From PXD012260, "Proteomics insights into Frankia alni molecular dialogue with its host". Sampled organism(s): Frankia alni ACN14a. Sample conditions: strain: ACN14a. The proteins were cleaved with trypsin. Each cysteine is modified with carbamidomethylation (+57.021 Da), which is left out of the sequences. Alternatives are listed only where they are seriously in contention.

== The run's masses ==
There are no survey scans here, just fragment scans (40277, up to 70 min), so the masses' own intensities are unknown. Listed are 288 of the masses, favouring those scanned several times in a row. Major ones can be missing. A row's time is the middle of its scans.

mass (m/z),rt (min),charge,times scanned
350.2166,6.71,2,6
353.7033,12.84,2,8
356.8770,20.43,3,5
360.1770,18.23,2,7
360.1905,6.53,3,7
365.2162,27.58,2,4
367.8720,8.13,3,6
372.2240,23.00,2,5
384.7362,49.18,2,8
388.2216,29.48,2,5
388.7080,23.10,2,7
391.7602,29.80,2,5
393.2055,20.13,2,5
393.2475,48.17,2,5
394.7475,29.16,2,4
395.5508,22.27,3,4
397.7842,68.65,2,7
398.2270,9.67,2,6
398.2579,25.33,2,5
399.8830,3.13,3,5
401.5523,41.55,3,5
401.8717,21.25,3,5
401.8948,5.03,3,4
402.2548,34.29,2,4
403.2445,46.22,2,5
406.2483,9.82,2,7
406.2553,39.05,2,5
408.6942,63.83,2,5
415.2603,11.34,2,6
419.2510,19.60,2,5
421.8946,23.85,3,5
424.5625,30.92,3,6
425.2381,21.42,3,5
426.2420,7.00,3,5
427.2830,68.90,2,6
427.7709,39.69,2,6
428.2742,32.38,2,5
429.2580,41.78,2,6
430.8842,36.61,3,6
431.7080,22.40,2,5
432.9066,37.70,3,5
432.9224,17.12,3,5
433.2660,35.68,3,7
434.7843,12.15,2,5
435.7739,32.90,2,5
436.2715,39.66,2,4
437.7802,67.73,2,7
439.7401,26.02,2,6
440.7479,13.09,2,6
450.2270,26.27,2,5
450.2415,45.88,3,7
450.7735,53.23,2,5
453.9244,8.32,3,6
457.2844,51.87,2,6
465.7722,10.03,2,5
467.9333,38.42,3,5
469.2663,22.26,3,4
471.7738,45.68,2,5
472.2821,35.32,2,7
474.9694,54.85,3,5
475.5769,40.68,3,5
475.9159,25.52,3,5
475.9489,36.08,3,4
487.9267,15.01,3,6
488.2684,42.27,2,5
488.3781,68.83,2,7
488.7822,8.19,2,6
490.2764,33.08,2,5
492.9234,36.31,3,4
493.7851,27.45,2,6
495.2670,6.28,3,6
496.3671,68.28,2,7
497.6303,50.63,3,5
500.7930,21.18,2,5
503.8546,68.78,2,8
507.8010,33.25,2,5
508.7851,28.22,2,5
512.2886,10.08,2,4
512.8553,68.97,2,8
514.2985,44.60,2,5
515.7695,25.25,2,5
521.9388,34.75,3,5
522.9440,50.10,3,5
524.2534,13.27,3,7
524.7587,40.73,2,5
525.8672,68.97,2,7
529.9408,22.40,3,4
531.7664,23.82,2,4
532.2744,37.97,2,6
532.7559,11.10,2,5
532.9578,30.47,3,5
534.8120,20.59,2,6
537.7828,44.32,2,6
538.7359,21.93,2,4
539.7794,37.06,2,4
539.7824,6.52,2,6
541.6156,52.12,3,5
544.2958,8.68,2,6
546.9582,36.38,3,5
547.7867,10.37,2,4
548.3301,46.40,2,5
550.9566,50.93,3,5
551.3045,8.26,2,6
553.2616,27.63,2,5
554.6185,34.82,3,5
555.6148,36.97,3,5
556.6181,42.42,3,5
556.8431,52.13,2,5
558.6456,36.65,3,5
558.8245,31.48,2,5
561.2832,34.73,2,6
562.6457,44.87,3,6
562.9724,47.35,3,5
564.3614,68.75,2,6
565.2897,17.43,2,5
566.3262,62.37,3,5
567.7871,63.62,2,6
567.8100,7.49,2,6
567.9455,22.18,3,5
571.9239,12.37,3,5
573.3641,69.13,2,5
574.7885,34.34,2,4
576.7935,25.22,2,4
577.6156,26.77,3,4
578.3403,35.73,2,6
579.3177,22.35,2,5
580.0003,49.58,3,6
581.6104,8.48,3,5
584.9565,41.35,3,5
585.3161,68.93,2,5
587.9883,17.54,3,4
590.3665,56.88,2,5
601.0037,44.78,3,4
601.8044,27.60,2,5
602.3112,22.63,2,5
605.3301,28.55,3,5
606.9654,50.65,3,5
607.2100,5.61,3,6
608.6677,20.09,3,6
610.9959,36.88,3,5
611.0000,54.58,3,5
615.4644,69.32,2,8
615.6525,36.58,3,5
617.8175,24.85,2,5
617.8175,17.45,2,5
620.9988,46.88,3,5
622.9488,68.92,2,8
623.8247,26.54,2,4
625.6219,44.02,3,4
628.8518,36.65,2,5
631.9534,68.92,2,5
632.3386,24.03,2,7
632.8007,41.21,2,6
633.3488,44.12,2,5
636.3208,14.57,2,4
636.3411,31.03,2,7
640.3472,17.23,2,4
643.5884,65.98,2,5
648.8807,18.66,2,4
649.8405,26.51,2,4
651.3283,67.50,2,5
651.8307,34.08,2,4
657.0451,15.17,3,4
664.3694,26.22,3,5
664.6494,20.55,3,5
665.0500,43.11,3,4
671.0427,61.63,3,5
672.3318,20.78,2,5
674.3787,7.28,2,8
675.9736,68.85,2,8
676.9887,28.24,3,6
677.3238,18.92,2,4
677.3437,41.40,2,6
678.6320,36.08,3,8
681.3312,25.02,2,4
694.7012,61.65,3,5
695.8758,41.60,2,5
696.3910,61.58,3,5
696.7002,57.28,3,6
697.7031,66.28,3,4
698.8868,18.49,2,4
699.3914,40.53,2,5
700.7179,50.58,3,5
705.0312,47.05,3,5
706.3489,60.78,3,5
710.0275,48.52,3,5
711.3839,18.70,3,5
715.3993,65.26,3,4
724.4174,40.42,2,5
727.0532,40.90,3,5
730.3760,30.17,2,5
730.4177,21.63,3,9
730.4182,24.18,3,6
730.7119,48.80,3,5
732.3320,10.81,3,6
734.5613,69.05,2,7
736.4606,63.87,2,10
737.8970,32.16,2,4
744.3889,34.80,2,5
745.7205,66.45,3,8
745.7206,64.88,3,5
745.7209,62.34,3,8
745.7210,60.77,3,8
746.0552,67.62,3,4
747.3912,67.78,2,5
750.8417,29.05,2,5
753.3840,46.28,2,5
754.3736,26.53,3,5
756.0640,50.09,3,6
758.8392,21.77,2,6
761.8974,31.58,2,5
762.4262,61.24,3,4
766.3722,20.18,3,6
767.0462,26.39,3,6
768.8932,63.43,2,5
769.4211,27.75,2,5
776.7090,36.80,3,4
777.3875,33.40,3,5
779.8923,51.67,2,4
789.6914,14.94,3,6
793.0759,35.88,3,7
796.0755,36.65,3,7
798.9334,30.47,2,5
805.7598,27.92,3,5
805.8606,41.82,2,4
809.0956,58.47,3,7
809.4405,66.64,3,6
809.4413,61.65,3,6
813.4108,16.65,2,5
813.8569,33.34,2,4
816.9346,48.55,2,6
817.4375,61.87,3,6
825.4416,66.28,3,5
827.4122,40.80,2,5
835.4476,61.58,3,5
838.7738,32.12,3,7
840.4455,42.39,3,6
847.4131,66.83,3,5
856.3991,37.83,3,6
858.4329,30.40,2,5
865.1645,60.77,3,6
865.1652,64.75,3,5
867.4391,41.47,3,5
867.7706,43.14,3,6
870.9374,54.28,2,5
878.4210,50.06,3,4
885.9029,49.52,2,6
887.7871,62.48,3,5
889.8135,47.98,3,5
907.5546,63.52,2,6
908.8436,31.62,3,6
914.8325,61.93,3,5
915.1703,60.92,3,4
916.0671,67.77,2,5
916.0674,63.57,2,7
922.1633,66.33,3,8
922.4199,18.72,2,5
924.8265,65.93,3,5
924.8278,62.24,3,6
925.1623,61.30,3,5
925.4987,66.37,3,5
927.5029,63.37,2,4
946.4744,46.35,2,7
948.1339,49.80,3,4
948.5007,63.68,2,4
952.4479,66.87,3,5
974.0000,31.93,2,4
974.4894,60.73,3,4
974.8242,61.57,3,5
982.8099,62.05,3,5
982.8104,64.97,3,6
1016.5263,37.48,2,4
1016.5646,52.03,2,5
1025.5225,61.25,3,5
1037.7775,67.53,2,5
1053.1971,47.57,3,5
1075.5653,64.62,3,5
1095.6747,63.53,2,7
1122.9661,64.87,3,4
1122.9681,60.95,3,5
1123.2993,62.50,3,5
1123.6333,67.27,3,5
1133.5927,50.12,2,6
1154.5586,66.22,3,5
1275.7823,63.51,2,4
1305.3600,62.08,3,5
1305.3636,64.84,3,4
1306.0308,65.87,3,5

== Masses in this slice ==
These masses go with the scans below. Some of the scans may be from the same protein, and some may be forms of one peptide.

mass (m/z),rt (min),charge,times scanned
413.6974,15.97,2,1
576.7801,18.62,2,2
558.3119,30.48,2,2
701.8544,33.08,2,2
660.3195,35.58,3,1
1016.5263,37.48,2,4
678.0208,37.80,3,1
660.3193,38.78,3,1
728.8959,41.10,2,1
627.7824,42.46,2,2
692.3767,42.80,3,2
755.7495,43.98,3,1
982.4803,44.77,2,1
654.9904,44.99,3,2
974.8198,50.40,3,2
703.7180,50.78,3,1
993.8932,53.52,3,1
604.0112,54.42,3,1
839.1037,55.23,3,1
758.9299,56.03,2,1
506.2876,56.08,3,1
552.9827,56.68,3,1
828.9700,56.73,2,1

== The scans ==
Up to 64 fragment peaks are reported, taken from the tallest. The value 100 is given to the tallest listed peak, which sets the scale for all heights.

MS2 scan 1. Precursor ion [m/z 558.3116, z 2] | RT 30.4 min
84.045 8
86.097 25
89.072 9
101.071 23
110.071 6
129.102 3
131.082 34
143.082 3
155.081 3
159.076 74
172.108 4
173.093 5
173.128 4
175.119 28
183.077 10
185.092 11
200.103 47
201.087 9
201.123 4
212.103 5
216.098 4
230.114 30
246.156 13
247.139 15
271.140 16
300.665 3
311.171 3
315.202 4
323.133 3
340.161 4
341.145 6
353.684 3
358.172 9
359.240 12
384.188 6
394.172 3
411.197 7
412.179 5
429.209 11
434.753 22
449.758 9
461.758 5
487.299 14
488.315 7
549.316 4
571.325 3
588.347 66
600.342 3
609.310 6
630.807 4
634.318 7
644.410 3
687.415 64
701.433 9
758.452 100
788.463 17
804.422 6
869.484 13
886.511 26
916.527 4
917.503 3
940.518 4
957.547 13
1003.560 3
Interpreted peaks:
175.119: y_1 +R
246.156: y_2 +A
359.240: y_3 +L
487.299: y_4 +Q
588.347: y_5 +T
687.415: y_6 +V
758.452: y_7 +A
886.511: y_8 +Q
957.547: y_9 +A
159.076: b_2 +SA
230.114: b_3 +A
358.172: b_4 +Q
429.209: b_5 +A
571.325: y_5-NH3
869.484: y_8-NH3
434.753: y_8-H2O^2
940.518: y_9-NH3
212.103: b_3-H2O
340.161: b_4-H2O
341.145: b_4-NH3
411.197: b_5-H2O
412.179: b_5-NH3
131.082: a_2
143.082: AA internal
172.108: AQ-CO internal
173.128: VT-CO internal
200.103: AQ internal
201.123: VT internal
271.140: AAQ internal
84.045: Imm-Q-NH3
86.097: Imm-L/I
101.071: Imm-Q
Assignment: SAAQAVTQLAR
Reliability: 99%
Alternative assignments: n/a
Protein: Oxidoreductase (FRAAL5341, Q0REX8)

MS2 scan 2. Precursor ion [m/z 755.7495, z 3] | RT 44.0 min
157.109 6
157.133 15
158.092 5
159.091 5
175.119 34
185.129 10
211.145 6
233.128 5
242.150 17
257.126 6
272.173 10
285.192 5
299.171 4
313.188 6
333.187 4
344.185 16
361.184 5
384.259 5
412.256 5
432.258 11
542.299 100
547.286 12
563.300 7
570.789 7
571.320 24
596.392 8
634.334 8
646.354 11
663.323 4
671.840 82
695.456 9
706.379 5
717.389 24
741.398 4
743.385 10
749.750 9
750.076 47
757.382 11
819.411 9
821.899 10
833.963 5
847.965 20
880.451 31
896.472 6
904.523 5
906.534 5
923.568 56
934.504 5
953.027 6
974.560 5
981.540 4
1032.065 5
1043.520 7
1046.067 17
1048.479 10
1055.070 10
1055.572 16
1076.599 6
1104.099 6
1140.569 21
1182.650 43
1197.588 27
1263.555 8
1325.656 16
Interpreted peaks:
175.119: y_1 +R
361.184: y_3 +GE
571.320: y_5 +PL
757.382: y_7 +GE
542.299: y_10^2 +GLR
671.840: y_13^2 +SGD
934.504: y_18^2
1055.070: y_21^2 +GAI
596.392: b_6
695.456: b_7 +V
923.568: b_9 +LD
1182.650: b_12 +SGD
847.965: b_17^2
953.027: b_19^2 +PL
981.540: b_20^2 +G
1046.067: b_21^2 +E
157.109: y_1-H2O
158.092: y_1-NH3
1325.656: y_13-NH3
663.323: y_13-NH3^2
906.534: b_9-NH3
749.750: precursor-H2O^3
750.076: precursor-NH3^3
157.133: AI-CO internal
185.129: AI internal
211.145: PL internal
242.150: GAI internal
1055.572: y_21^2+i
Assignment: RGAIVVVLDSGDGLRGEPLGER
Reliability: 99%
Alternative assignments: n/a
Protein: Oxidoreductase (FRAAL5341, Q0REX8)
Likely interfering peptide: TAYTLRPDDDDWGQAGTMVR (3+, m/z 756.68): y_5 563.300, y_6 634.334, y_8 819.411, b_11 1263.555

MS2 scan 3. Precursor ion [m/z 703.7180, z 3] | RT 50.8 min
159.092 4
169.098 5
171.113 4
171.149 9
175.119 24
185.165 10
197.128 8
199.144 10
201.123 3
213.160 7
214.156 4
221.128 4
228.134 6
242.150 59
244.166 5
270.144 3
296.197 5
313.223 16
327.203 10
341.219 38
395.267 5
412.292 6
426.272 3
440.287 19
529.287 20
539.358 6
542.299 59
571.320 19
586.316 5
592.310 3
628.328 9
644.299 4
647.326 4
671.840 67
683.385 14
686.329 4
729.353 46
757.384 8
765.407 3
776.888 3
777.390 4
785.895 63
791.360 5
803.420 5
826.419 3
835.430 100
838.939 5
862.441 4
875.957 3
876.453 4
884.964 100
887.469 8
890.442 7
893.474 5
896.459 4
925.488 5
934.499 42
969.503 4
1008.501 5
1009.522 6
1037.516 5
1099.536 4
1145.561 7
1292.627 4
Against scan 2, this peptide measures about 156.09 Da lighter. Shared peaks include that scan's y_1, y_5, y_7, y_10^2, y_13^2 and y_18^2. Moved by the same mass: scan 2's b_6 to 440.287 (b_5 here), b_7 to 539.358 (b_6 here).
Interpreted peaks:
175.119: y_1 +R
571.320: y_5
757.384: y_7 +GE
542.299: y_10^2 +GLR
628.328: y_12^2 +GD
671.840: y_13^2 +S
729.353: y_14^2 +D
785.895: y_15^2 +L
835.430: y_16^2 +V
884.964: y_17^2 +V
934.499: y_18^2 +V
242.150: b_3 +GAI
341.219: b_4 +V
440.287: b_5 +V
539.358: b_6 +V
896.459: y_8-NH3
776.888: y_15-H2O^2
777.390: y_15-NH3^2
826.419: y_16-H2O^2
875.957: y_17-H2O^2
876.453: y_17-NH3^2
925.488: y_18-H2O^2
214.156: a_3
313.223: a_4
412.292: a_5
171.149: VV-CO internal
185.165: IV-CO internal
199.144: VV internal
213.160: IV internal
Assignment: GAIVVVLDSGDGLRGEPLGER
Reliability: 99%
Alternative assignments: n/a
Protein: Oxidoreductase (FRAAL5341, Q0REX8)
Likely interfering peptide: GIYPATVLFHDQHVPAWR (3+, m/z 703.03): b_2 171.113, y_4 529.287, y_7 893.474, y_8 1008.501, y_9 1145.561, y_10 1292.627

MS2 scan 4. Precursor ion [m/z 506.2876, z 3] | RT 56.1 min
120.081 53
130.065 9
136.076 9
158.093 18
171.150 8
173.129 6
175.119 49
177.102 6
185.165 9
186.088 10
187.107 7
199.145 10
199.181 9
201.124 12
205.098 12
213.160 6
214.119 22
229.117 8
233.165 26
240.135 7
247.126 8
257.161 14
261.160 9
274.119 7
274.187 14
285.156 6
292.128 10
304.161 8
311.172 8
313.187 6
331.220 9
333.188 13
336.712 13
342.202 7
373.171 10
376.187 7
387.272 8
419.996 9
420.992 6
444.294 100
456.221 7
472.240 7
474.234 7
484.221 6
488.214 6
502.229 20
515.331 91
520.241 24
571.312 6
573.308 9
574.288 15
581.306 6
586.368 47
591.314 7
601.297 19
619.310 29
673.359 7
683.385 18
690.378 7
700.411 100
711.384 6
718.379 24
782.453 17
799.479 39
Interpreted peaks:
175.119: y_1 +R
274.187: y_2 +V
387.272: y_3 +I
444.294: y_4 +G
515.331: y_5 +A
586.368: y_6 +A
700.411: y_7 +N
799.479: y_8 +V
205.098: b_2 +FG
292.128: b_3 +S
520.241: b_5 +LD
619.310: b_6 +V
718.379: b_7 +V
158.093: y_1-NH3
257.161: y_2-NH3
683.385: y_7-NH3
782.453: y_8-NH3
274.119: b_3-H2O
502.229: b_5-H2O
601.297: b_6-H2O
177.102: a_2
591.314: a_6
690.378: a_7
171.150: VV-CO internal
173.129: SL-CO internal
185.165: IV-CO internal
186.088: NA internal
199.145: VV internal
201.124: SL internal
213.160: IV internal
214.119: VN internal
229.117: LD internal
285.156: VNA internal
313.187: VVN internal
373.171: GSLD internal
120.081: Imm-F
Assignment: FGSLDVVVNAAGIVR
Reliability: 99%
Alternative assignments: n/a
Protein: Oxidoreductase (FRAAL5341, Q0REX8)

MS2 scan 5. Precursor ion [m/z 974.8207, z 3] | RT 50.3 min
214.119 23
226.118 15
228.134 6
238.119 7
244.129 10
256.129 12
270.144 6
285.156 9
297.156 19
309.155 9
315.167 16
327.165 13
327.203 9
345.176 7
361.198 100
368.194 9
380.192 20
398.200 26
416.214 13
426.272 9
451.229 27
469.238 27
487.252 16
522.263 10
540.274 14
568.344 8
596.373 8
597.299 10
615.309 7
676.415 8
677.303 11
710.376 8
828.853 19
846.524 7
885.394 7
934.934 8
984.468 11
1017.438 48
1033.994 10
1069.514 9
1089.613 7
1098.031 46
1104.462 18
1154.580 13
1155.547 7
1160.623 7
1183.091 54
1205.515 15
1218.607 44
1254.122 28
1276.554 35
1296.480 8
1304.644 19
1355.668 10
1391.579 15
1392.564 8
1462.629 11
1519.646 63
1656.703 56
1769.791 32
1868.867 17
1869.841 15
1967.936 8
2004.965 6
Interpreted peaks:
361.198: y_2 +WR
677.303: y_6
1017.438: y_10
1104.462: y_11 +S
1205.515: y_12 +T
1276.554: y_13 +A
1391.579: y_14 +D
1462.629: y_15 +A
1519.646: y_16 +G
1656.703: y_17 +H
828.853: y_17^2
1769.791: y_18 +I
885.394: y_18^2
1868.867: y_19 +V
934.934: y_19^2
1967.936: y_20 +V
984.468: y_20^2
1033.994: y_21^2 +V
1069.514: y_22^2 +A
1098.031: y_23^2 +G
1154.580: y_24^2 +L
1183.091: y_25^2 +G
1218.607: y_26^2 +A
1254.122: y_27^2 +A
1304.644: y_28^2 +T
214.119: b_3 +AAA
315.167: b_4 +T
416.214: b_5 +T
487.252: b_6 +A
615.309: b_8 +AG
297.156: b_4-H2O
398.200: b_5-H2O
469.238: b_6-H2O
540.274: b_7-H2O
597.299: b_8-H2O
710.376: b_9-H2O
226.118: AAT-H2O internal
228.134: GLG internal
244.129: AAT internal
327.203: GAVV internal
345.176: AATT internal
Assignment: AAATTAAGLGAVVVIHGADATSPGGESGGDWR
Reliability: 99%
Alternative assignments: n/a
Protein: Oxidoreductase (FRAAL5341, Q0REX8)

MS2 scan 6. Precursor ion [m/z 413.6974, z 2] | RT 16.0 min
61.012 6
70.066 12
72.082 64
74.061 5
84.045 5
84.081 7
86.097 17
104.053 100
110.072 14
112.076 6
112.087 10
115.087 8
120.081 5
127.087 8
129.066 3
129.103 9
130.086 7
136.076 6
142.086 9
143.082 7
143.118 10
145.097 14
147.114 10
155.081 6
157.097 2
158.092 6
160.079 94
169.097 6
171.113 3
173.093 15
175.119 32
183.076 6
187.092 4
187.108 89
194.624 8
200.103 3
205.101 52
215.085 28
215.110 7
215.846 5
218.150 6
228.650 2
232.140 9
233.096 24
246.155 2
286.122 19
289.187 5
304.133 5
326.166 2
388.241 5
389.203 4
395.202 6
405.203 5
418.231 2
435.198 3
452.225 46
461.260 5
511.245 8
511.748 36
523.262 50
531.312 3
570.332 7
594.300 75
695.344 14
Interpreted peaks:
175.119: y_1 +R
232.140: y_2 +G
395.202: y_3 +Y
452.225: y_4 +G
523.262: y_5 +A
594.300: y_6 +A
695.344: y_7 +T
233.096: b_2 +MT
304.133: b_3 +A
158.092: y_1-NH3
435.198: y_4-NH3
215.085: b_2-H2O
286.122: b_3-H2O
205.101: a_2
115.087: AA-CO internal
129.066: AG internal
143.082: AA internal
145.097: TA-CO internal
155.081: TA-H2O internal
173.093: TA internal
200.103: AAG internal
74.061: Imm-T
104.053: Imm-M
112.087: Imm-R-NH3
136.076: Imm-Y
Assignment: MTAAGYGR
Reliability: 99%
Alternative assignments: n/a
Protein: Oxidoreductase (FRAAL5341, Q0REX8)

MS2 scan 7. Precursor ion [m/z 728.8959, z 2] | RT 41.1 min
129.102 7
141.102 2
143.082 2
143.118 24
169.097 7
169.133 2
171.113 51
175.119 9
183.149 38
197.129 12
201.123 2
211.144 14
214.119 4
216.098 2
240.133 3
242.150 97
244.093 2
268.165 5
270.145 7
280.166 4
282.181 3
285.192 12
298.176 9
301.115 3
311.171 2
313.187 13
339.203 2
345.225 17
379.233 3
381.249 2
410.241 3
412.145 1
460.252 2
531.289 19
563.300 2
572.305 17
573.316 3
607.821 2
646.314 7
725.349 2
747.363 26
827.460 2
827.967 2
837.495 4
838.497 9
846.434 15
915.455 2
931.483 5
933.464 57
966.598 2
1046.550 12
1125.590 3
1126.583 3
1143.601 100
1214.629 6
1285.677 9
Interpreted peaks:
175.119: y_1 +R
345.225: y_3 +AV
460.252: y_4 +D
531.289: y_5 +A
646.314: y_6 +D
747.363: y_7 +T
846.434: y_8 +V
933.464: y_9 +S
1046.550: y_10 +I
1143.601: y_11 +P
572.305: y_11^2
1214.629: y_12 +A
607.821: y_12^2
1285.677: y_13 +A
171.113: b_2 +AV
242.150: b_3 +A
313.187: b_4 +A
410.241: b_5 +P
915.455: y_9-H2O
1125.590: y_11-H2O
1126.583: y_11-NH3
563.300: y_11-H2O^2
143.118: a_2
285.192: a_4
141.102: AP-CO internal
143.082: AA internal
169.097: AP internal
183.149: PI-CO internal
201.123: IS internal
211.144: PI internal
240.133: AAP internal
280.166: PIS-H2O internal
282.181: API internal
298.176: PIS internal
339.203: VAAP internal
Assignment: AVAAPISVTDADAVR at M+1
Reliability: 99%
Alternative assignments: n/a
Protein: Oxidoreductase (FRAAL5341, Q0REX8)

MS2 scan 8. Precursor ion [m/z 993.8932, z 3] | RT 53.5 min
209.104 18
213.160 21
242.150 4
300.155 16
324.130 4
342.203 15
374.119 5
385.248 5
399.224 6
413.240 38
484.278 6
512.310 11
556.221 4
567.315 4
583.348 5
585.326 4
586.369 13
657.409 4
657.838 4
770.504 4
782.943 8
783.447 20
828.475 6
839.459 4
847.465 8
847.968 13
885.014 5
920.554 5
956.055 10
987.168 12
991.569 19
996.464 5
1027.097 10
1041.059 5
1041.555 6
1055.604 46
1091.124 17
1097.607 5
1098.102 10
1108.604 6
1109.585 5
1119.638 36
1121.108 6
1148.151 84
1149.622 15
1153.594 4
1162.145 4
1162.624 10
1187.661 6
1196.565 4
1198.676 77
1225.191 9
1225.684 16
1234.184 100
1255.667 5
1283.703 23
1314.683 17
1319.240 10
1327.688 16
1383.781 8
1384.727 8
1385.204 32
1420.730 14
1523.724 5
Interpreted peaks:
1187.661: y_11
828.475: y_16^2
885.014: y_17^2 +L
920.554: y_18^2 +A
956.055: y_19^2 +A
991.569: y_20^2 +A
1027.097: y_21^2 +A
1055.604: y_22^2 +G
1091.124: y_23^2 +A
1119.638: y_24^2 +G
1148.151: y_25^2 +G
1198.676: y_26^2 +T
1234.184: y_27^2 +A
1283.703: y_28^2 +V
1319.240: y_29^2 +A
1383.781: y_30^2 +E
213.160: b_2 +LV
342.203: b_3 +E
413.240: b_4 +A
512.310: b_5 +V
583.348: b_6 +A
1225.191: y_27-H2O^2
1225.684: y_27-NH3^2
1162.145: b_27-NH3^2
209.104: AH internal
242.150: AVA internal
300.155: VEA internal
399.224: VEAV internal
Assignment: LVEAVATGGAGAAAALGALARPVLAPAHAQQR at M+1
Reliability: 99%
Alternative assignments: n/a
Protein: Oxidoreductase (FRAAL5341, Q0REX8)

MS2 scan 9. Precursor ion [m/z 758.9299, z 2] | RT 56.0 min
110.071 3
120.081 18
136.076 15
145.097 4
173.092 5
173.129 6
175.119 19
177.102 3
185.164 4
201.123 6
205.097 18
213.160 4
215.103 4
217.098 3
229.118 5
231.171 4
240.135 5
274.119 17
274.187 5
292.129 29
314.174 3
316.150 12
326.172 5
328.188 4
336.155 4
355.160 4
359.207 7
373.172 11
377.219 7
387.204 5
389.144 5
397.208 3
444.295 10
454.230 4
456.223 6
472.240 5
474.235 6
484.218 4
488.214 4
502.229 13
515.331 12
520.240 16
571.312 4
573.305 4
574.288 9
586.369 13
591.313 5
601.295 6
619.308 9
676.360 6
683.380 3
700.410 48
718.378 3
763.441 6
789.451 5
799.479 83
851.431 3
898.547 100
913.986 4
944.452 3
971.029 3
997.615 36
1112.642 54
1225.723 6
Same neutral mass as scan 4, at another charge and at about the same time. Recurring here: that scan's b_7, y_1, y_2, y_4, y_5, y_6, y_7 and y_8.
Interpreted peaks:
175.119: y_1 +R
274.187: y_2 +V
444.295: y_4 +GI
515.331: y_5 +A
586.369: y_6 +A
700.410: y_7 +N
799.479: y_8 +V
898.547: y_9 +V
997.615: y_10 +V
1112.642: y_11 +D
1225.723: y_12 +L
205.097: b_2 +FG
292.129: b_3 +S
520.240: b_5 +LD
619.308: b_6 +V
718.378: b_7 +V
683.380: y_7-NH3
274.119: b_3-H2O
387.204: b_4-H2O
502.229: b_5-H2O
601.295: b_6-H2O
177.102: a_2
591.313: a_6
173.129: SL-CO internal
185.164: IV-CO internal
201.123: SL internal
213.160: IV internal
215.103: DV internal
229.118: LD internal
316.150: SLD internal
328.188: LDV internal
373.172: GSLD internal
120.081: Imm-F
Assignment: FGSLDVVVNAAGIVR
Reliability: 99%
Alternative assignments: n/a
Protein: Oxidoreductase (FRAAL5341, Q0REX8)

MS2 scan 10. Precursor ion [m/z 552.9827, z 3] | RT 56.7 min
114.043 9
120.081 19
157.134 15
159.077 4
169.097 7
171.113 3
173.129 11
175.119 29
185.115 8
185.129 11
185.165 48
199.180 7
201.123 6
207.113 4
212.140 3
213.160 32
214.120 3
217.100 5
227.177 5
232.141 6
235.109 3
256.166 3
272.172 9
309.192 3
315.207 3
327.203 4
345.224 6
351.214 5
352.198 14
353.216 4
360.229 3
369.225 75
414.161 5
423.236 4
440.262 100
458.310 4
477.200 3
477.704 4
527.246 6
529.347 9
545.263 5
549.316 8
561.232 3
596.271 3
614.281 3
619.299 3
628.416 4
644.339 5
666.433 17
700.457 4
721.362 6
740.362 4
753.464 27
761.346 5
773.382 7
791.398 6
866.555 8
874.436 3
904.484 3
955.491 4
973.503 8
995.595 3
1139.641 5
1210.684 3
Interpreted peaks:
175.119: y_1 +R
272.172: y_2 +P
369.225: y_3 +P
185.115: y_3^2
440.262: y_4 +A
666.433: y_6 +LI
753.464: y_7 +S
866.555: y_8 +L
995.595: y_9 +E
1139.641: y_11 +GS
1210.684: y_12 +A
213.160: b_2 +VL
360.229: b_3 +F
791.398: b_8
904.484: b_9 +L
351.214: y_3-H2O
352.198: y_3-NH3
423.236: y_4-NH3
644.339: b_7-H2O
773.382: b_8-H2O
973.503: b_10-H2O
185.165: a_2
157.134: IA-CO internal
159.077: SA internal
169.097: AP internal
173.129: LS-CO internal
185.129: IA internal
199.180: LI-CO internal
201.123: LS internal
207.113: FS-CO internal
217.100: FS-H2O internal
227.177: LI internal
235.109: FS internal
120.081: Imm-F
Assignment: VLFSAGSELSLIAPPR
Reliability: 99%
Alternative assignments: n/a
Protein: Oxidoreductase (FRAAL5341, Q0REX8)

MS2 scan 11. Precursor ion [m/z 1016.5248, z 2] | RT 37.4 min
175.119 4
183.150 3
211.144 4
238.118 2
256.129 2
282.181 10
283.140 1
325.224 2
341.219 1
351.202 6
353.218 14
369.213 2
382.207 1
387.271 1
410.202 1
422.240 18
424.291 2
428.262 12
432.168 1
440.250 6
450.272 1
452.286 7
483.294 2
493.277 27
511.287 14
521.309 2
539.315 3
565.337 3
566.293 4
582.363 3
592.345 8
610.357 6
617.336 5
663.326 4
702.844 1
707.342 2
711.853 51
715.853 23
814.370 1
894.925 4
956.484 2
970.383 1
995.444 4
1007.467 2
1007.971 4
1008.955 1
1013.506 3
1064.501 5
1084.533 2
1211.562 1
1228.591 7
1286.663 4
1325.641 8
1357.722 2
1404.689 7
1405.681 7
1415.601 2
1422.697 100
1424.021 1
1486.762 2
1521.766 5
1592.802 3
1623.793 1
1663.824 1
Interpreted peaks:
175.119: y_1 +R
428.262: y_4 +PGV
956.484: y_10
1013.506: y_11 +G
1084.533: y_12 +A
1228.591: y_14 +GS
1325.641: y_15 +P
663.326: y_15^2
1422.697: y_16 +P
711.853: y_16^2
1521.766: y_17 +V
1592.802: y_18 +A
256.129: b_3 +SAP
369.213: b_4 +L
440.250: b_5 +A
511.287: b_6 +A
610.357: b_7 +V
1211.562: y_14-NH3
1405.681: y_16-NH3
702.844: y_16-H2O^2
238.118: b_3-H2O
351.202: b_4-H2O
422.240: b_5-H2O
493.277: b_6-H2O
592.345: b_7-H2O
341.219: a_4
483.294: a_6
582.363: a_7
183.150: PL-CO internal
211.144: PL internal
282.181: APL internal
353.218: APLA internal
410.202: PPGSA internal
452.286: PLAAV internal
Assignment: SAPLAAVPPGSAGPSGSAEPGVR
Reliability: 99%
Alternative assignments: n/a
Protein: Oxidoreductase (FRAAL5341, Q0REX8)

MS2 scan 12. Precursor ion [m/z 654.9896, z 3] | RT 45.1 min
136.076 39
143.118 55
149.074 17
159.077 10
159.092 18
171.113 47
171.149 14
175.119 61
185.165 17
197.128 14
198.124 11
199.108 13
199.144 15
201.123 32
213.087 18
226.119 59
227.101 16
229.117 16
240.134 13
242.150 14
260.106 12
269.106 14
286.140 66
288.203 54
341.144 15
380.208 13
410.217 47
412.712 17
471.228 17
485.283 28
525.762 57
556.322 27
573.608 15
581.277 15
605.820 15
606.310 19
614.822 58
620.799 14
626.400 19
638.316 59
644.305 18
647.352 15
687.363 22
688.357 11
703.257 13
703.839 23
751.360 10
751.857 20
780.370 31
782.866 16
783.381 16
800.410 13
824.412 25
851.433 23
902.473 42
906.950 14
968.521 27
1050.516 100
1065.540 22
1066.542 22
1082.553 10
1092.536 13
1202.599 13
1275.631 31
Interpreted peaks:
175.119: y_1 +R
485.283: y_5
556.322: y_6 +A
687.363: y_7 +M
824.412: y_8 +H
412.712: y_8^2
1050.516: y_10 +PE
525.762: y_10^2
1275.631: y_12 +PQ
638.316: y_12^2
703.839: y_13^2 +M
782.866: y_15^2 +SA
171.113: b_2 +GL
286.140: b_3 +D
581.277: y_11-NH3^2
143.118: a_2
240.134: APA internal
Assignment: GLDLSAMPQPEHMAPAAAR
Reliability: 99%
Alternative assignments: n/a
Protein: Oxidoreductase (FRAAL5341, Q0REX8)

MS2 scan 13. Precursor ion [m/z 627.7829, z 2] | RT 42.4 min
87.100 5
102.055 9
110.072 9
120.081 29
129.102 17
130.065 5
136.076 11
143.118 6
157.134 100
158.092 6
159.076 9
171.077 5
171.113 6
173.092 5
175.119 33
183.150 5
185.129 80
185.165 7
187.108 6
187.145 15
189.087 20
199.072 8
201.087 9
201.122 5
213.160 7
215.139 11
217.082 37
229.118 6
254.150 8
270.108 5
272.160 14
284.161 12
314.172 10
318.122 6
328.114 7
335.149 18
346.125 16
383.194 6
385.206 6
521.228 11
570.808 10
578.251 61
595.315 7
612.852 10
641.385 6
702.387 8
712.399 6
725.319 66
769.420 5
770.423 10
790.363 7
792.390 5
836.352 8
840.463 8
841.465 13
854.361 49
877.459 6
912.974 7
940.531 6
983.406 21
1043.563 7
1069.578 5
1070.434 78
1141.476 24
Interpreted peaks:
175.119: y_1 +R
335.149: y_2 +C
521.228: y_3 +W
578.251: y_4 +G
725.319: y_5 +F
854.361: y_6 +E
983.406: y_7 +E
1070.434: y_8 +S
1141.476: y_9 +A
185.129: b_2 +LA
272.160: b_3 +S
158.092: y_1-NH3
318.122: y_2-NH3
836.352: y_6-H2O
254.150: b_3-H2O
383.194: b_4-H2O
157.134: a_2
159.076: AS internal
189.087: SE-CO internal
199.072: SE-H2O internal
217.082: SE internal
328.114: SEE-H2O internal
346.125: SEE internal
102.055: Imm-E
120.081: Imm-F
Assignment: LASEEFGWCR
Reliability: 99%
Alternative assignments: n/a
Protein: Oxidoreductase (FRAAL5341, Q0REX8)

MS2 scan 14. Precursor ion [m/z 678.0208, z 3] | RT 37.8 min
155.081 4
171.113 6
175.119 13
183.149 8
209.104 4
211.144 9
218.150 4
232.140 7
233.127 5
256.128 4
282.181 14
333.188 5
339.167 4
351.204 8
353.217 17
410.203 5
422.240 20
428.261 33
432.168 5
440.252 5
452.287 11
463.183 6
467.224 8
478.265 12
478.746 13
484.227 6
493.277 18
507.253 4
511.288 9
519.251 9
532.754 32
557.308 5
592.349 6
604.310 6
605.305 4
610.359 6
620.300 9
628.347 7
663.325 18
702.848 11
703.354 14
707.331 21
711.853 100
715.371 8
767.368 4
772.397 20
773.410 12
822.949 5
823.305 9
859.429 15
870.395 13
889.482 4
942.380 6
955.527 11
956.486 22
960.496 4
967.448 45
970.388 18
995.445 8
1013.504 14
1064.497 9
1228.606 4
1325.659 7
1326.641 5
Same neutral mass as scan 11, in a different charge state and at about the same time. The peaks in common include that scan's y_1, y_4, y_10, y_11, y_14, y_15, y_15^2 and y_16^2.
Interpreted peaks:
175.119: y_1 +R
428.261: y_4 +PGV
557.308: y_5 +E
628.347: y_6 +A
715.371: y_7 +S
772.397: y_8 +G
859.429: y_9 +S
956.486: y_10 +P
478.746: y_10^2
1013.504: y_11 +G
507.253: y_11^2
1228.606: y_14 +GSA
1325.659: y_15 +P
663.325: y_15^2
711.853: y_16^2 +P
256.128: b_3 +SAP
440.252: b_5 +LA
511.288: b_6 +A
610.359: b_7 +V
702.848: y_16-H2O^2
351.204: b_4-H2O
422.240: b_5-H2O
493.277: b_6-H2O
592.349: b_7-H2O
155.081: PG internal
171.113: AV internal
183.149: PL-CO internal
211.144: PL internal
282.181: APL internal
339.167: PPGS internal
353.217: APLA internal
410.203: PPGSA internal
452.287: PLAAV internal
467.224: PPGSAG internal
703.354: y_16-H2O^2+i
Assignment: SAPLAAVPPGSAGPSGSAEPGVR
Reliability: 99%
Alternative assignments: n/a
Protein: Oxidoreductase (FRAAL5341, Q0REX8)
Likely interfering peptide: YMHNYNFPPYSTGETGR (3+, m/z 678.63): y_2 232.140, y_3 333.188, b_3 432.168, y_5 519.251, y_6 620.300, y_7 707.331, y_8 870.395, y_9 967.448, b_7 970.388, y_10 1064.497

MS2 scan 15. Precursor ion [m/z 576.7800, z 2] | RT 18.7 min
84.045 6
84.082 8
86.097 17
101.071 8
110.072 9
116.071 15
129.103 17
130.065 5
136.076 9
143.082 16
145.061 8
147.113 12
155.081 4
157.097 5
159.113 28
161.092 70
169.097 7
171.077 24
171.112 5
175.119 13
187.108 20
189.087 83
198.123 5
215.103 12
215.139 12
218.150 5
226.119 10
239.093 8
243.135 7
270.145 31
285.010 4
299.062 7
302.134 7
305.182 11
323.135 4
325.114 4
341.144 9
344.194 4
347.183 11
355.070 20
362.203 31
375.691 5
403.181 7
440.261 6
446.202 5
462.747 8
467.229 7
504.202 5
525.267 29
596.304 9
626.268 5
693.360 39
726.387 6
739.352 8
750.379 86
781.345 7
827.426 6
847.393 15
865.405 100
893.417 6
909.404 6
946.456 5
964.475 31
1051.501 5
Interpreted peaks:
147.113: y_1 +K
218.150: y_2 +A
305.182: y_3 +S
362.203: y_4 +G
525.267: y_5 +Y
596.304: y_6 +A
693.360: y_7 +P
347.183: y_7^2
750.379: y_8 +G
375.691: y_8^2
865.405: y_9 +D
964.475: y_10 +V
1051.501: y_11 +S
189.087: b_2 +TS
403.181: b_4 +VD
129.103: y_1-H2O
344.194: y_4-H2O
847.393: y_9-H2O
946.456: y_10-H2O
171.077: b_2-H2O
270.145: b_3-H2O
161.092: a_2
145.061: GS internal
155.081: GP internal
159.113: SV-CO internal
169.097: PA internal
187.108: SV internal
215.103: VD internal
226.119: GPA internal
302.134: SVD internal
341.144: DGPA internal
84.082: Imm-K-NH3
136.076: Imm-Y
Assignment: TSVDGPAYGSAK
Reliability: 99%
Alternative assignments: n/a
Protein: Oxidoreductase (FRAAL5341, Q0REX8)

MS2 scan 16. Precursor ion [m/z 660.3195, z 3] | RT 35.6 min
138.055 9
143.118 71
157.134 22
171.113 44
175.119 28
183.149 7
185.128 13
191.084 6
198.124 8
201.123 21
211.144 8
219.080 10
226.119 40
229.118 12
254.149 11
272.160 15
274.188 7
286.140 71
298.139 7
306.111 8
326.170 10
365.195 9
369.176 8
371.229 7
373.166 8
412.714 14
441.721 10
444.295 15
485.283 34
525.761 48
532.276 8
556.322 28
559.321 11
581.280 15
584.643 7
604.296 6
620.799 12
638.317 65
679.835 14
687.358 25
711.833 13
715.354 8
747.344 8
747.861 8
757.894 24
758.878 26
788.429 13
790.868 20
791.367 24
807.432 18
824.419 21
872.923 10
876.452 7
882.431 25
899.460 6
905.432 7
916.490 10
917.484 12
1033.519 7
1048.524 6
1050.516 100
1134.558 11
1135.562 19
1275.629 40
Against scan 12, this peptide measures about 15.99 Da heavier. The peaks in common include that scan's y_6, y_7, y_8, y_8^2, y_10, y_10^2, y_12 and y_12^2. Moved by the same mass, divided by the ion's charge: scan 12's y_13^2 to 711.833, y_15^2 to 790.868.
Interpreted peaks:
175.119: y_1 +R
485.283: y_5
556.322: y_6 +A
687.358: y_7 +M
824.419: y_8 +H
412.714: y_8^2
1050.516: y_10 +PE
525.761: y_10^2
1275.629: y_12 +PQ
638.317: y_12^2
711.833: y_13^2 +M[+15.9949]
790.868: y_15^2 +SA
171.113: b_2 +GL
286.140: b_3 +D
581.280: y_11-NH3^2
679.835: y_13-CH4SO^2
143.118: a_2
191.084: AM[+15.9949]-CO internal
198.124: PQ-CO internal
201.123: LS internal
219.080: AM[+15.9949] internal
226.119: PQ internal
229.118: LD internal
306.111: SAM[+15.9949] internal
791.367: y_15^2+i
Assignment: GLDLSAM[+15.9949]PQPEHMAPAAAR
Reliability: 99%
Alternative assignments: n/a
Protein: Oxidoreductase (FRAAL5341, Q0REX8)
Likely interfering peptide: AISMQQTDGLVR (2+, m/z 659.84): b_2 185.128, b_3 272.160, y_2 274.188, y_4 444.295, y_5 559.321, y_7 788.429, y_8 916.490, y_10 1134.558

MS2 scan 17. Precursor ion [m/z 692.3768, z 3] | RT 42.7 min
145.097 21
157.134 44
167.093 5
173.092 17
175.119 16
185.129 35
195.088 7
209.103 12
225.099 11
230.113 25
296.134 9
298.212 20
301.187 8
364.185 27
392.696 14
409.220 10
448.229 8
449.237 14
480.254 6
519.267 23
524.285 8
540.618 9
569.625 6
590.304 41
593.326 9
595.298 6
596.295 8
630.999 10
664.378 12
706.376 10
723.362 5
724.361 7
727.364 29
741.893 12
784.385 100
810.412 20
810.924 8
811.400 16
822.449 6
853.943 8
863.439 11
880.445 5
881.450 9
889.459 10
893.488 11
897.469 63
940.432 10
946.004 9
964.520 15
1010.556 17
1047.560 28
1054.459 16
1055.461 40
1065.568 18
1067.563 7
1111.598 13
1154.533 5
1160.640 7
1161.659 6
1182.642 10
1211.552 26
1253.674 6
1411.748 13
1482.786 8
Interpreted peaks:
175.119: y_1 +R
448.229: y_3 +WS
519.267: y_4 +A
590.304: y_5 +A
727.364: y_6 +H
364.185: y_6^2
784.385: y_7 +G
392.696: y_7^2
897.469: y_8 +L
449.237: y_8^2
1010.556: y_9 +I
1111.598: y_10 +T
1182.642: y_11 +A
1253.674: y_12 +A
1411.748: y_14 +GT
706.376: y_14^2
1482.786: y_15 +A
741.893: y_15^2
853.943: y_17^2 +SH
889.459: y_18^2 +A
946.004: y_19^2 +L
630.999: y_19^3
185.129: b_2 +AI
298.212: b_3 +L
664.378: b_7
822.449: b_9 +GT
893.488: b_10 +A
964.520: b_11 +A
1065.568: b_12 +T
880.445: y_8-NH3
1047.560: b_12-H2O
524.285: b_12-H2O^2
1160.640: b_13-H2O
157.134: a_2
145.097: TA-CO internal
167.093: GH-CO internal
173.092: TA internal
195.088: GH internal
209.103: HA internal
225.099: SH internal
230.113: AGT internal
296.134: ASH internal
409.220: LASH internal
Assignment: AILASHAGTAATILGHAAWSR
Reliability: 99%
Alternative assignments: n/a
Protein: Oxidoreductase (FRAAL5341, Q0REX8)

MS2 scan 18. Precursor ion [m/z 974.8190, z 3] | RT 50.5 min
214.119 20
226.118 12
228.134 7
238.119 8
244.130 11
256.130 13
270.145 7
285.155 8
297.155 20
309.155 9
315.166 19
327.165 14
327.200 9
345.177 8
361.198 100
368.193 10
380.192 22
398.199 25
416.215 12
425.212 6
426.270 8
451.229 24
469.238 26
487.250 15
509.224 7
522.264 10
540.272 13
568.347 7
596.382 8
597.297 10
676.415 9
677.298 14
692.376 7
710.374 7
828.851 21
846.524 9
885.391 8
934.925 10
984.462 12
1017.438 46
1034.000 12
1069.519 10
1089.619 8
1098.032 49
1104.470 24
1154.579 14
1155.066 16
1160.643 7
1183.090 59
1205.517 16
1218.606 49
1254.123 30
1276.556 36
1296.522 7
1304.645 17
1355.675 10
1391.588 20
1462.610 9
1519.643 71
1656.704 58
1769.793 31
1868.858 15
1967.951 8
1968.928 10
Same precursor as scan 5 and at about the same time. The peaks in common include that scan's y_21^2, y_22^2, y_23^2, y_24^2, y_25^2, y_26^2, y_27^2 and y_28^2.
Interpreted peaks:
361.198: y_2 +WR
677.298: y_6
1017.438: y_10
509.224: y_10^2
1104.470: y_11 +S
1205.517: y_12 +T
1276.556: y_13 +A
1391.588: y_14 +D
1462.610: y_15 +A
1519.643: y_16 +G
1656.704: y_17 +H
828.851: y_17^2
1769.793: y_18 +I
885.391: y_18^2
1868.858: y_19 +V
934.925: y_19^2
1967.951: y_20 +V
984.462: y_20^2
1034.000: y_21^2 +V
1069.519: y_22^2 +A
1098.032: y_23^2 +G
1154.579: y_24^2 +L
1183.090: y_25^2 +G
1218.606: y_26^2 +A
1254.123: y_27^2 +A
1304.645: y_28^2 +T
214.119: b_3 +AAA
315.166: b_4 +T
416.215: b_5 +T
487.250: b_6 +A
297.155: b_4-H2O
398.199: b_5-H2O
469.238: b_6-H2O
540.272: b_7-H2O
597.297: b_8-H2O
710.374: b_9-H2O
226.118: AAT-H2O internal
228.134: GLG internal
244.130: AAT internal
345.177: AATT internal
Assignment: AAATTAAGLGAVVVIHGADATSPGGESGGDWR
Reliability: 99%
Alternative assignments: n/a
Protein: Oxidoreductase (FRAAL5341, Q0REX8)

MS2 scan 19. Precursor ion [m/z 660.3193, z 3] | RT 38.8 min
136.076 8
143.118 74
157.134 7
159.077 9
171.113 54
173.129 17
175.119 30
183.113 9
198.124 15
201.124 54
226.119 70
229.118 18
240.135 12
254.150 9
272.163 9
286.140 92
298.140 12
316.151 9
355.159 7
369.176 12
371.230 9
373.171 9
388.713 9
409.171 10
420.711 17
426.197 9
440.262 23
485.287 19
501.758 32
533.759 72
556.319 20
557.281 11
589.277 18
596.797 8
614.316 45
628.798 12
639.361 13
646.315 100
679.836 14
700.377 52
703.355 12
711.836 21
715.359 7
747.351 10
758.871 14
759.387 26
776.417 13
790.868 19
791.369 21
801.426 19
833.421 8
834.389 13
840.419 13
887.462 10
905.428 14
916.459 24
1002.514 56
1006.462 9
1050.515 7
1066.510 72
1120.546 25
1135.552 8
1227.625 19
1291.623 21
Same precursor as scan 16, but 3 min later. A modification may sit on another residue here, which would move the fragments between the two sites. Shared peaks include that scan's b_2, b_3, y_1, y_5, y_6, y_13^2 and y_15^2.
Interpreted peaks:
175.119: y_1 +R
485.287: y_5
556.319: y_6 +A
703.355: y_7 +M[+15.9949]
840.419: y_8 +H
420.711: y_8^2
1066.510: y_10 +PE
533.759: y_10^2
1291.623: y_12 +PQ
646.315: y_12^2
711.836: y_13^2 +M
747.351: y_14^2 +A
790.868: y_15^2 +S
171.113: b_2 +GL
286.140: b_3 +D
639.361: y_7-CH4SO
776.417: y_8-CH4SO
388.713: y_8-CH4SO^2
1002.514: y_10-CH4SO
501.758: y_10-CH4SO^2
589.277: y_11-NH3^2
1227.625: y_12-CH4SO
614.316: y_12-CH4SO^2
679.836: y_13-CH4SO^2
715.359: y_14-CH4SO^2
758.871: y_15-CH4SO^2
143.118: a_2
159.077: SA internal
173.129: LS-CO internal
183.113: LS-H2O internal
198.124: PQ-CO internal
201.124: LS internal
226.119: PQ internal
229.118: LD internal
240.135: APA internal
298.140: DLS-H2O internal
316.151: DLS internal
355.159: QPE internal
791.369: y_15^2+i
Assignment: GLDLSAMPQPEHM[+15.9949]APAAAR
Reliability: 99%
Alternative assignments: n/a
Protein: Oxidoreductase (FRAAL5341, Q0REX8)

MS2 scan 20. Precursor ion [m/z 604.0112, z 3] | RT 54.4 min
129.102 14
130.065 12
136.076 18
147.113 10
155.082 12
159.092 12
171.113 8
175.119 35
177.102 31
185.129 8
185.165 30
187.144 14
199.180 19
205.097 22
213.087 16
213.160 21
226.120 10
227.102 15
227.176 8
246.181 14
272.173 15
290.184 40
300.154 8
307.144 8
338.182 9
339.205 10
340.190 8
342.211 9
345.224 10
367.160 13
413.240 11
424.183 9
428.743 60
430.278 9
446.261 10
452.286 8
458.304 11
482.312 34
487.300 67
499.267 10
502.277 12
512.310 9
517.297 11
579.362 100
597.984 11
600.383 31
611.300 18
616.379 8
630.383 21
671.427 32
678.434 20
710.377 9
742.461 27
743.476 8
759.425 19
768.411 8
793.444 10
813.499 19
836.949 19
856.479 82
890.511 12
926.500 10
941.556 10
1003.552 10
Interpreted peaks:
175.119: y_1 +R
430.278: y_4 +ALA
487.300: y_5 +G
600.383: y_6 +L
671.427: y_7 +A
742.461: y_8 +A
813.499: y_9 +A
941.556: y_11 +GA
213.160: b_2 +LV
413.240: b_4 +EA
512.310: b_5 +V
926.500: b_11
342.211: y_3-NH3
185.165: a_2
300.154: VEA internal
Assignment: LVEAVATGGAGAAAALGALAR
Reliability: 99%
Alternative assignments: n/a
Protein: Oxidoreductase (FRAAL5341, Q0REX8)

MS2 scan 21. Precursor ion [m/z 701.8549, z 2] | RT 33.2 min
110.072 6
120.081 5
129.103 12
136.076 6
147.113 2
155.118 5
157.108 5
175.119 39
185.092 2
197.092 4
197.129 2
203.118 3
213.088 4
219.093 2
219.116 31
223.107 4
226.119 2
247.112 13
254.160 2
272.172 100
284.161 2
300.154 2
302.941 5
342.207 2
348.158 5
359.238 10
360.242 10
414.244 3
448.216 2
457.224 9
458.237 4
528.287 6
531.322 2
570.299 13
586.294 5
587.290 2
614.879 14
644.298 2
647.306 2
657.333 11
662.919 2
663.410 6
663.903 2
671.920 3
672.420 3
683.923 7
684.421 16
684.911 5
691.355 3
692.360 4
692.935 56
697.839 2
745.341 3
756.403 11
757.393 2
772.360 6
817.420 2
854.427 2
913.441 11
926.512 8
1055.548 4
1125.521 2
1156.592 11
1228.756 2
Interpreted peaks:
175.119: y_1 +R
272.172: y_2 +P
458.237: y_4 +AD
586.294: y_6 +AG
657.333: y_7 +A
756.403: y_8 +V
926.512: y_10 +GL
1055.548: y_11 +E
528.287: y_11^2
1156.592: y_12 +T
247.112: b_2 +M[+15.9949]V
348.158: b_3 +T
647.306: b_6 +EGL
817.420: b_8 +VA
157.108: y_1-H2O
254.160: y_2-H2O
570.299: y_12-NH3^2
284.161: b_3-CH4SO
219.116: a_2
185.092: DP-CO internal
213.088: DP internal
300.154: EGL internal
Assignment: M[+15.9949]VTEGLVAAGADPR
Reliability: 99%
Alternative assignments: n/a
Protein: Oxidoreductase (FRAAL5341, Q0REX8)

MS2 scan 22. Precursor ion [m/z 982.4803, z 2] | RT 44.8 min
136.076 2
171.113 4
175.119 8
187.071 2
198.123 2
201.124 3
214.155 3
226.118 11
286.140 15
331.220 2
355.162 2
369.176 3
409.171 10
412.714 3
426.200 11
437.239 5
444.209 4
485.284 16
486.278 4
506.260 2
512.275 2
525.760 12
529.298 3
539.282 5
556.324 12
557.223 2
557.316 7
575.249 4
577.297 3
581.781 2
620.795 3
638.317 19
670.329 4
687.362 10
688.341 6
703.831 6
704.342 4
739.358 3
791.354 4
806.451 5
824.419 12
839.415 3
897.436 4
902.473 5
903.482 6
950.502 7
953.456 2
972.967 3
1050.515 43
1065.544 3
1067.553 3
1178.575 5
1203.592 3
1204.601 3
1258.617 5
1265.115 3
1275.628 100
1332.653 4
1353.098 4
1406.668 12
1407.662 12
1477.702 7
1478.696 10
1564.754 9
Interpreted peaks:
175.119: y_1 +R
485.284: y_5
556.324: y_6 +A
687.362: y_7 +M
824.419: y_8 +H
953.456: y_9 +E
1050.515: y_10 +P
525.760: y_10^2
1178.575: y_11 +Q
1275.628: y_12 +P
638.317: y_12^2
1406.668: y_13 +M
703.831: y_13^2
1477.702: y_14 +A
739.358: y_14^2
1564.754: y_15 +S
839.415: y_16^2 +L
171.113: b_2 +GL
286.140: b_3 +D
688.341: b_7
1478.696: b_14
1258.617: y_12-NH3
539.282: b_6-H2O
670.329: b_7-H2O
972.967: precursor-H2O^2
198.123: PQ-CO internal
201.124: LS internal
226.118: PQ internal
355.162: QPE internal
1407.662: y_13+i
Assignment: GLDLSAMPQPEHMAPAAAR at M+1
Reliability: 99%
Alternative assignments: n/a
Protein: Oxidoreductase (FRAAL5341, Q0REX8)

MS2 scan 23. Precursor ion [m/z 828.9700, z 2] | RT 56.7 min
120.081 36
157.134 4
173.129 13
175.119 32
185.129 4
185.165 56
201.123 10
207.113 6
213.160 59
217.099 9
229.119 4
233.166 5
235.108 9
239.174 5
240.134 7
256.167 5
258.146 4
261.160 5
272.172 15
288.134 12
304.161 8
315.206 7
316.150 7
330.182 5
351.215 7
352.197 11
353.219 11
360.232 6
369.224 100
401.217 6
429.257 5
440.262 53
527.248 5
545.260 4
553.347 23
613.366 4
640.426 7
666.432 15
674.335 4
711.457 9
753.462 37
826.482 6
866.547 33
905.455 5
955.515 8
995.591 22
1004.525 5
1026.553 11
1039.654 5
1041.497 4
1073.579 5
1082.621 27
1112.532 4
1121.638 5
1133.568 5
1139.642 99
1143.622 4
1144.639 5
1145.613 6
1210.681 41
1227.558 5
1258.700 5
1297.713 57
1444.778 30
Same neutral mass as scan 10, in a different charge state and at about the same time. Shared peaks include that scan's y_3, y_4, y_6, y_7, y_8, y_9, y_11 and y_12.
Interpreted peaks:
175.119: y_1 +R
272.172: y_2 +P
369.224: y_3 +P
440.262: y_4 +A
553.347: y_5 +I
666.432: y_6 +L
753.462: y_7 +S
866.547: y_8 +L
995.591: y_9 +E
1082.621: y_10 +S
1139.642: y_11 +G
1210.681: y_12 +A
1297.713: y_13 +S
1444.778: y_14 +F
213.160: b_2 +VL
360.232: b_3 +F
351.215: y_3-H2O
352.197: y_3-NH3
1121.638: y_11-H2O
185.165: a_2
157.134: IA-CO internal
173.129: LS-CO internal
185.129: IA internal
201.123: LS internal
207.113: FS-CO internal
217.099: FS-H2O internal
233.166: LF-CO internal
235.108: FS internal
261.160: LF internal
120.081: Imm-F
Assignment: VLFSAGSELSLIAPPR
Reliability: 99%
Alternative assignments: n/a
Protein: Oxidoreductase (FRAAL5341, Q0REX8)

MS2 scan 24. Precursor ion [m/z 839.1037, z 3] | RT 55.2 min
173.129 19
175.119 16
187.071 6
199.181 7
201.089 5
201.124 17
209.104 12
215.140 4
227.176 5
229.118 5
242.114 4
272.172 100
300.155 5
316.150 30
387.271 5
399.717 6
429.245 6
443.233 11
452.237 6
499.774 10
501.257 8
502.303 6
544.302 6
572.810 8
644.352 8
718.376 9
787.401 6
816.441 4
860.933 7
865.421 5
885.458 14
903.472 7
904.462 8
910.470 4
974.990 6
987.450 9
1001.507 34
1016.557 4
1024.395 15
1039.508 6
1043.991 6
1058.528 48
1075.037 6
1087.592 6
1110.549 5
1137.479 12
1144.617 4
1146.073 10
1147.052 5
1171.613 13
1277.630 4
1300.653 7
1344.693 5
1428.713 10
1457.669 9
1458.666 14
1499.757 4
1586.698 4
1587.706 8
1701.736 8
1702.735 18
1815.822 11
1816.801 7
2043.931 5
Interpreted peaks:
175.119: y_1 +R
387.271: y_3 +VL
502.303: y_4 +D
718.376: y_6 +TD
904.462: y_7 +W
1001.507: y_8 +P
501.257: y_8^2
1058.528: y_9 +G
1171.613: y_10 +L
1300.653: y_11 +E
1428.713: y_13 +GA
1499.757: y_14 +A
209.104: b_2 +AH
644.352: b_7
816.441: b_9 +TA
903.472: b_10 +S
452.237: b_10^2
1016.557: b_11 +L
1087.592: b_12 +A
544.302: b_12^2
1144.617: b_13 +G
572.810: b_13^2
1344.693: b_15 +AE
399.717: b_9-H2O^2
885.458: b_10-H2O
443.233: b_10-H2O^2
499.774: b_11-H2O^2
173.129: VT-CO internal
201.089: AE internal
201.124: VT internal
300.155: ELG internal
Assignment: AHPAPAVTASLAGAELGPWTDDVLR
Reliability: 99%
Alternative assignments: n/a
Protein: Oxidoreductase (FRAAL5341, Q0REX8)

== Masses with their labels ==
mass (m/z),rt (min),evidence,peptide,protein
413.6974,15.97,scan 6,MTAAGYGR,Oxidoreductase (Q0REX8)
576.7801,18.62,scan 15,TSVDGPAYGSAK,Oxidoreductase (Q0REX8)
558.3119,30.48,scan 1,SAAQAVTQLAR,Oxidoreductase (Q0REX8)
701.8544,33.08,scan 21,M[+15.9949]VTEGLVAAGADPR,Oxidoreductase (Q0REX8)
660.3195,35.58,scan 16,GLDLSAM[+15.9949]PQPEHMAPAAAR,Oxidoreductase (Q0REX8)
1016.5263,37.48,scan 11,SAPLAAVPPGSAGPSGSAEPGVR,Oxidoreductase (Q0REX8)
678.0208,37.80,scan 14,SAPLAAVPPGSAGPSGSAEPGVR,Oxidoreductase (Q0REX8)
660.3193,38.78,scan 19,GLDLSAMPQPEHM[+15.9949]APAAAR,Oxidoreductase (Q0REX8)
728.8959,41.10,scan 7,AVAAPISVTDADAVR at M+1,Oxidoreductase (Q0REX8)
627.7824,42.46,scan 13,LASEEFGWCR,Oxidoreductase (Q0REX8)
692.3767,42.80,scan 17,AILASHAGTAATILGHAAWSR,Oxidoreductase (Q0REX8)
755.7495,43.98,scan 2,RGAIVVVLDSGDGLRGEPLGER,Oxidoreductase (Q0REX8)
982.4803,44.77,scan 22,GLDLSAMPQPEHMAPAAAR at M+1,Oxidoreductase (Q0REX8)
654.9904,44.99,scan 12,GLDLSAMPQPEHMAPAAAR,Oxidoreductase (Q0REX8)
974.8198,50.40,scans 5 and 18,AAATTAAGLGAVVVIHGADATSPGGESGGDWR,Oxidoreductase (Q0REX8)
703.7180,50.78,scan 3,GAIVVVLDSGDGLRGEPLGER,Oxidoreductase (Q0REX8)
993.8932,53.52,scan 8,LVEAVATGGAGAAAALGALARPVLAPAHAQQR at M+1,Oxidoreductase (Q0REX8)
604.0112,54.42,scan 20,LVEAVATGGAGAAAALGALAR,Oxidoreductase (Q0REX8)
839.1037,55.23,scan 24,AHPAPAVTASLAGAELGPWTDDVLR,Oxidoreductase (Q0REX8)
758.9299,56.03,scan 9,FGSLDVVVNAAGIVR,Oxidoreductase (Q0REX8)
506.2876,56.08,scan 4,FGSLDVVVNAAGIVR,Oxidoreductase (Q0REX8)
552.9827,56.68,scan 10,VLFSAGSELSLIAPPR,Oxidoreductase (Q0REX8)
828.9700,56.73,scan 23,VLFSAGSELSLIAPPR,Oxidoreductase (Q0REX8)

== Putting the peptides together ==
- Scans 1, 2, 3, 4, 5, 6, 7, 8, 9, 10, 11, 12, 13, 14, 15, 16, 17, 18, 19, 20, 21, 22, 23 and 24: 17 peptides of Oxidoreductase (FRAAL5341, Q0REX8). These scans cover residues 40-61, 77-91, 101-115, 153-160, 173-184, 215-257, 260-307, 316-338, 391-443, 471-481 and 547-571 of its 578 residues.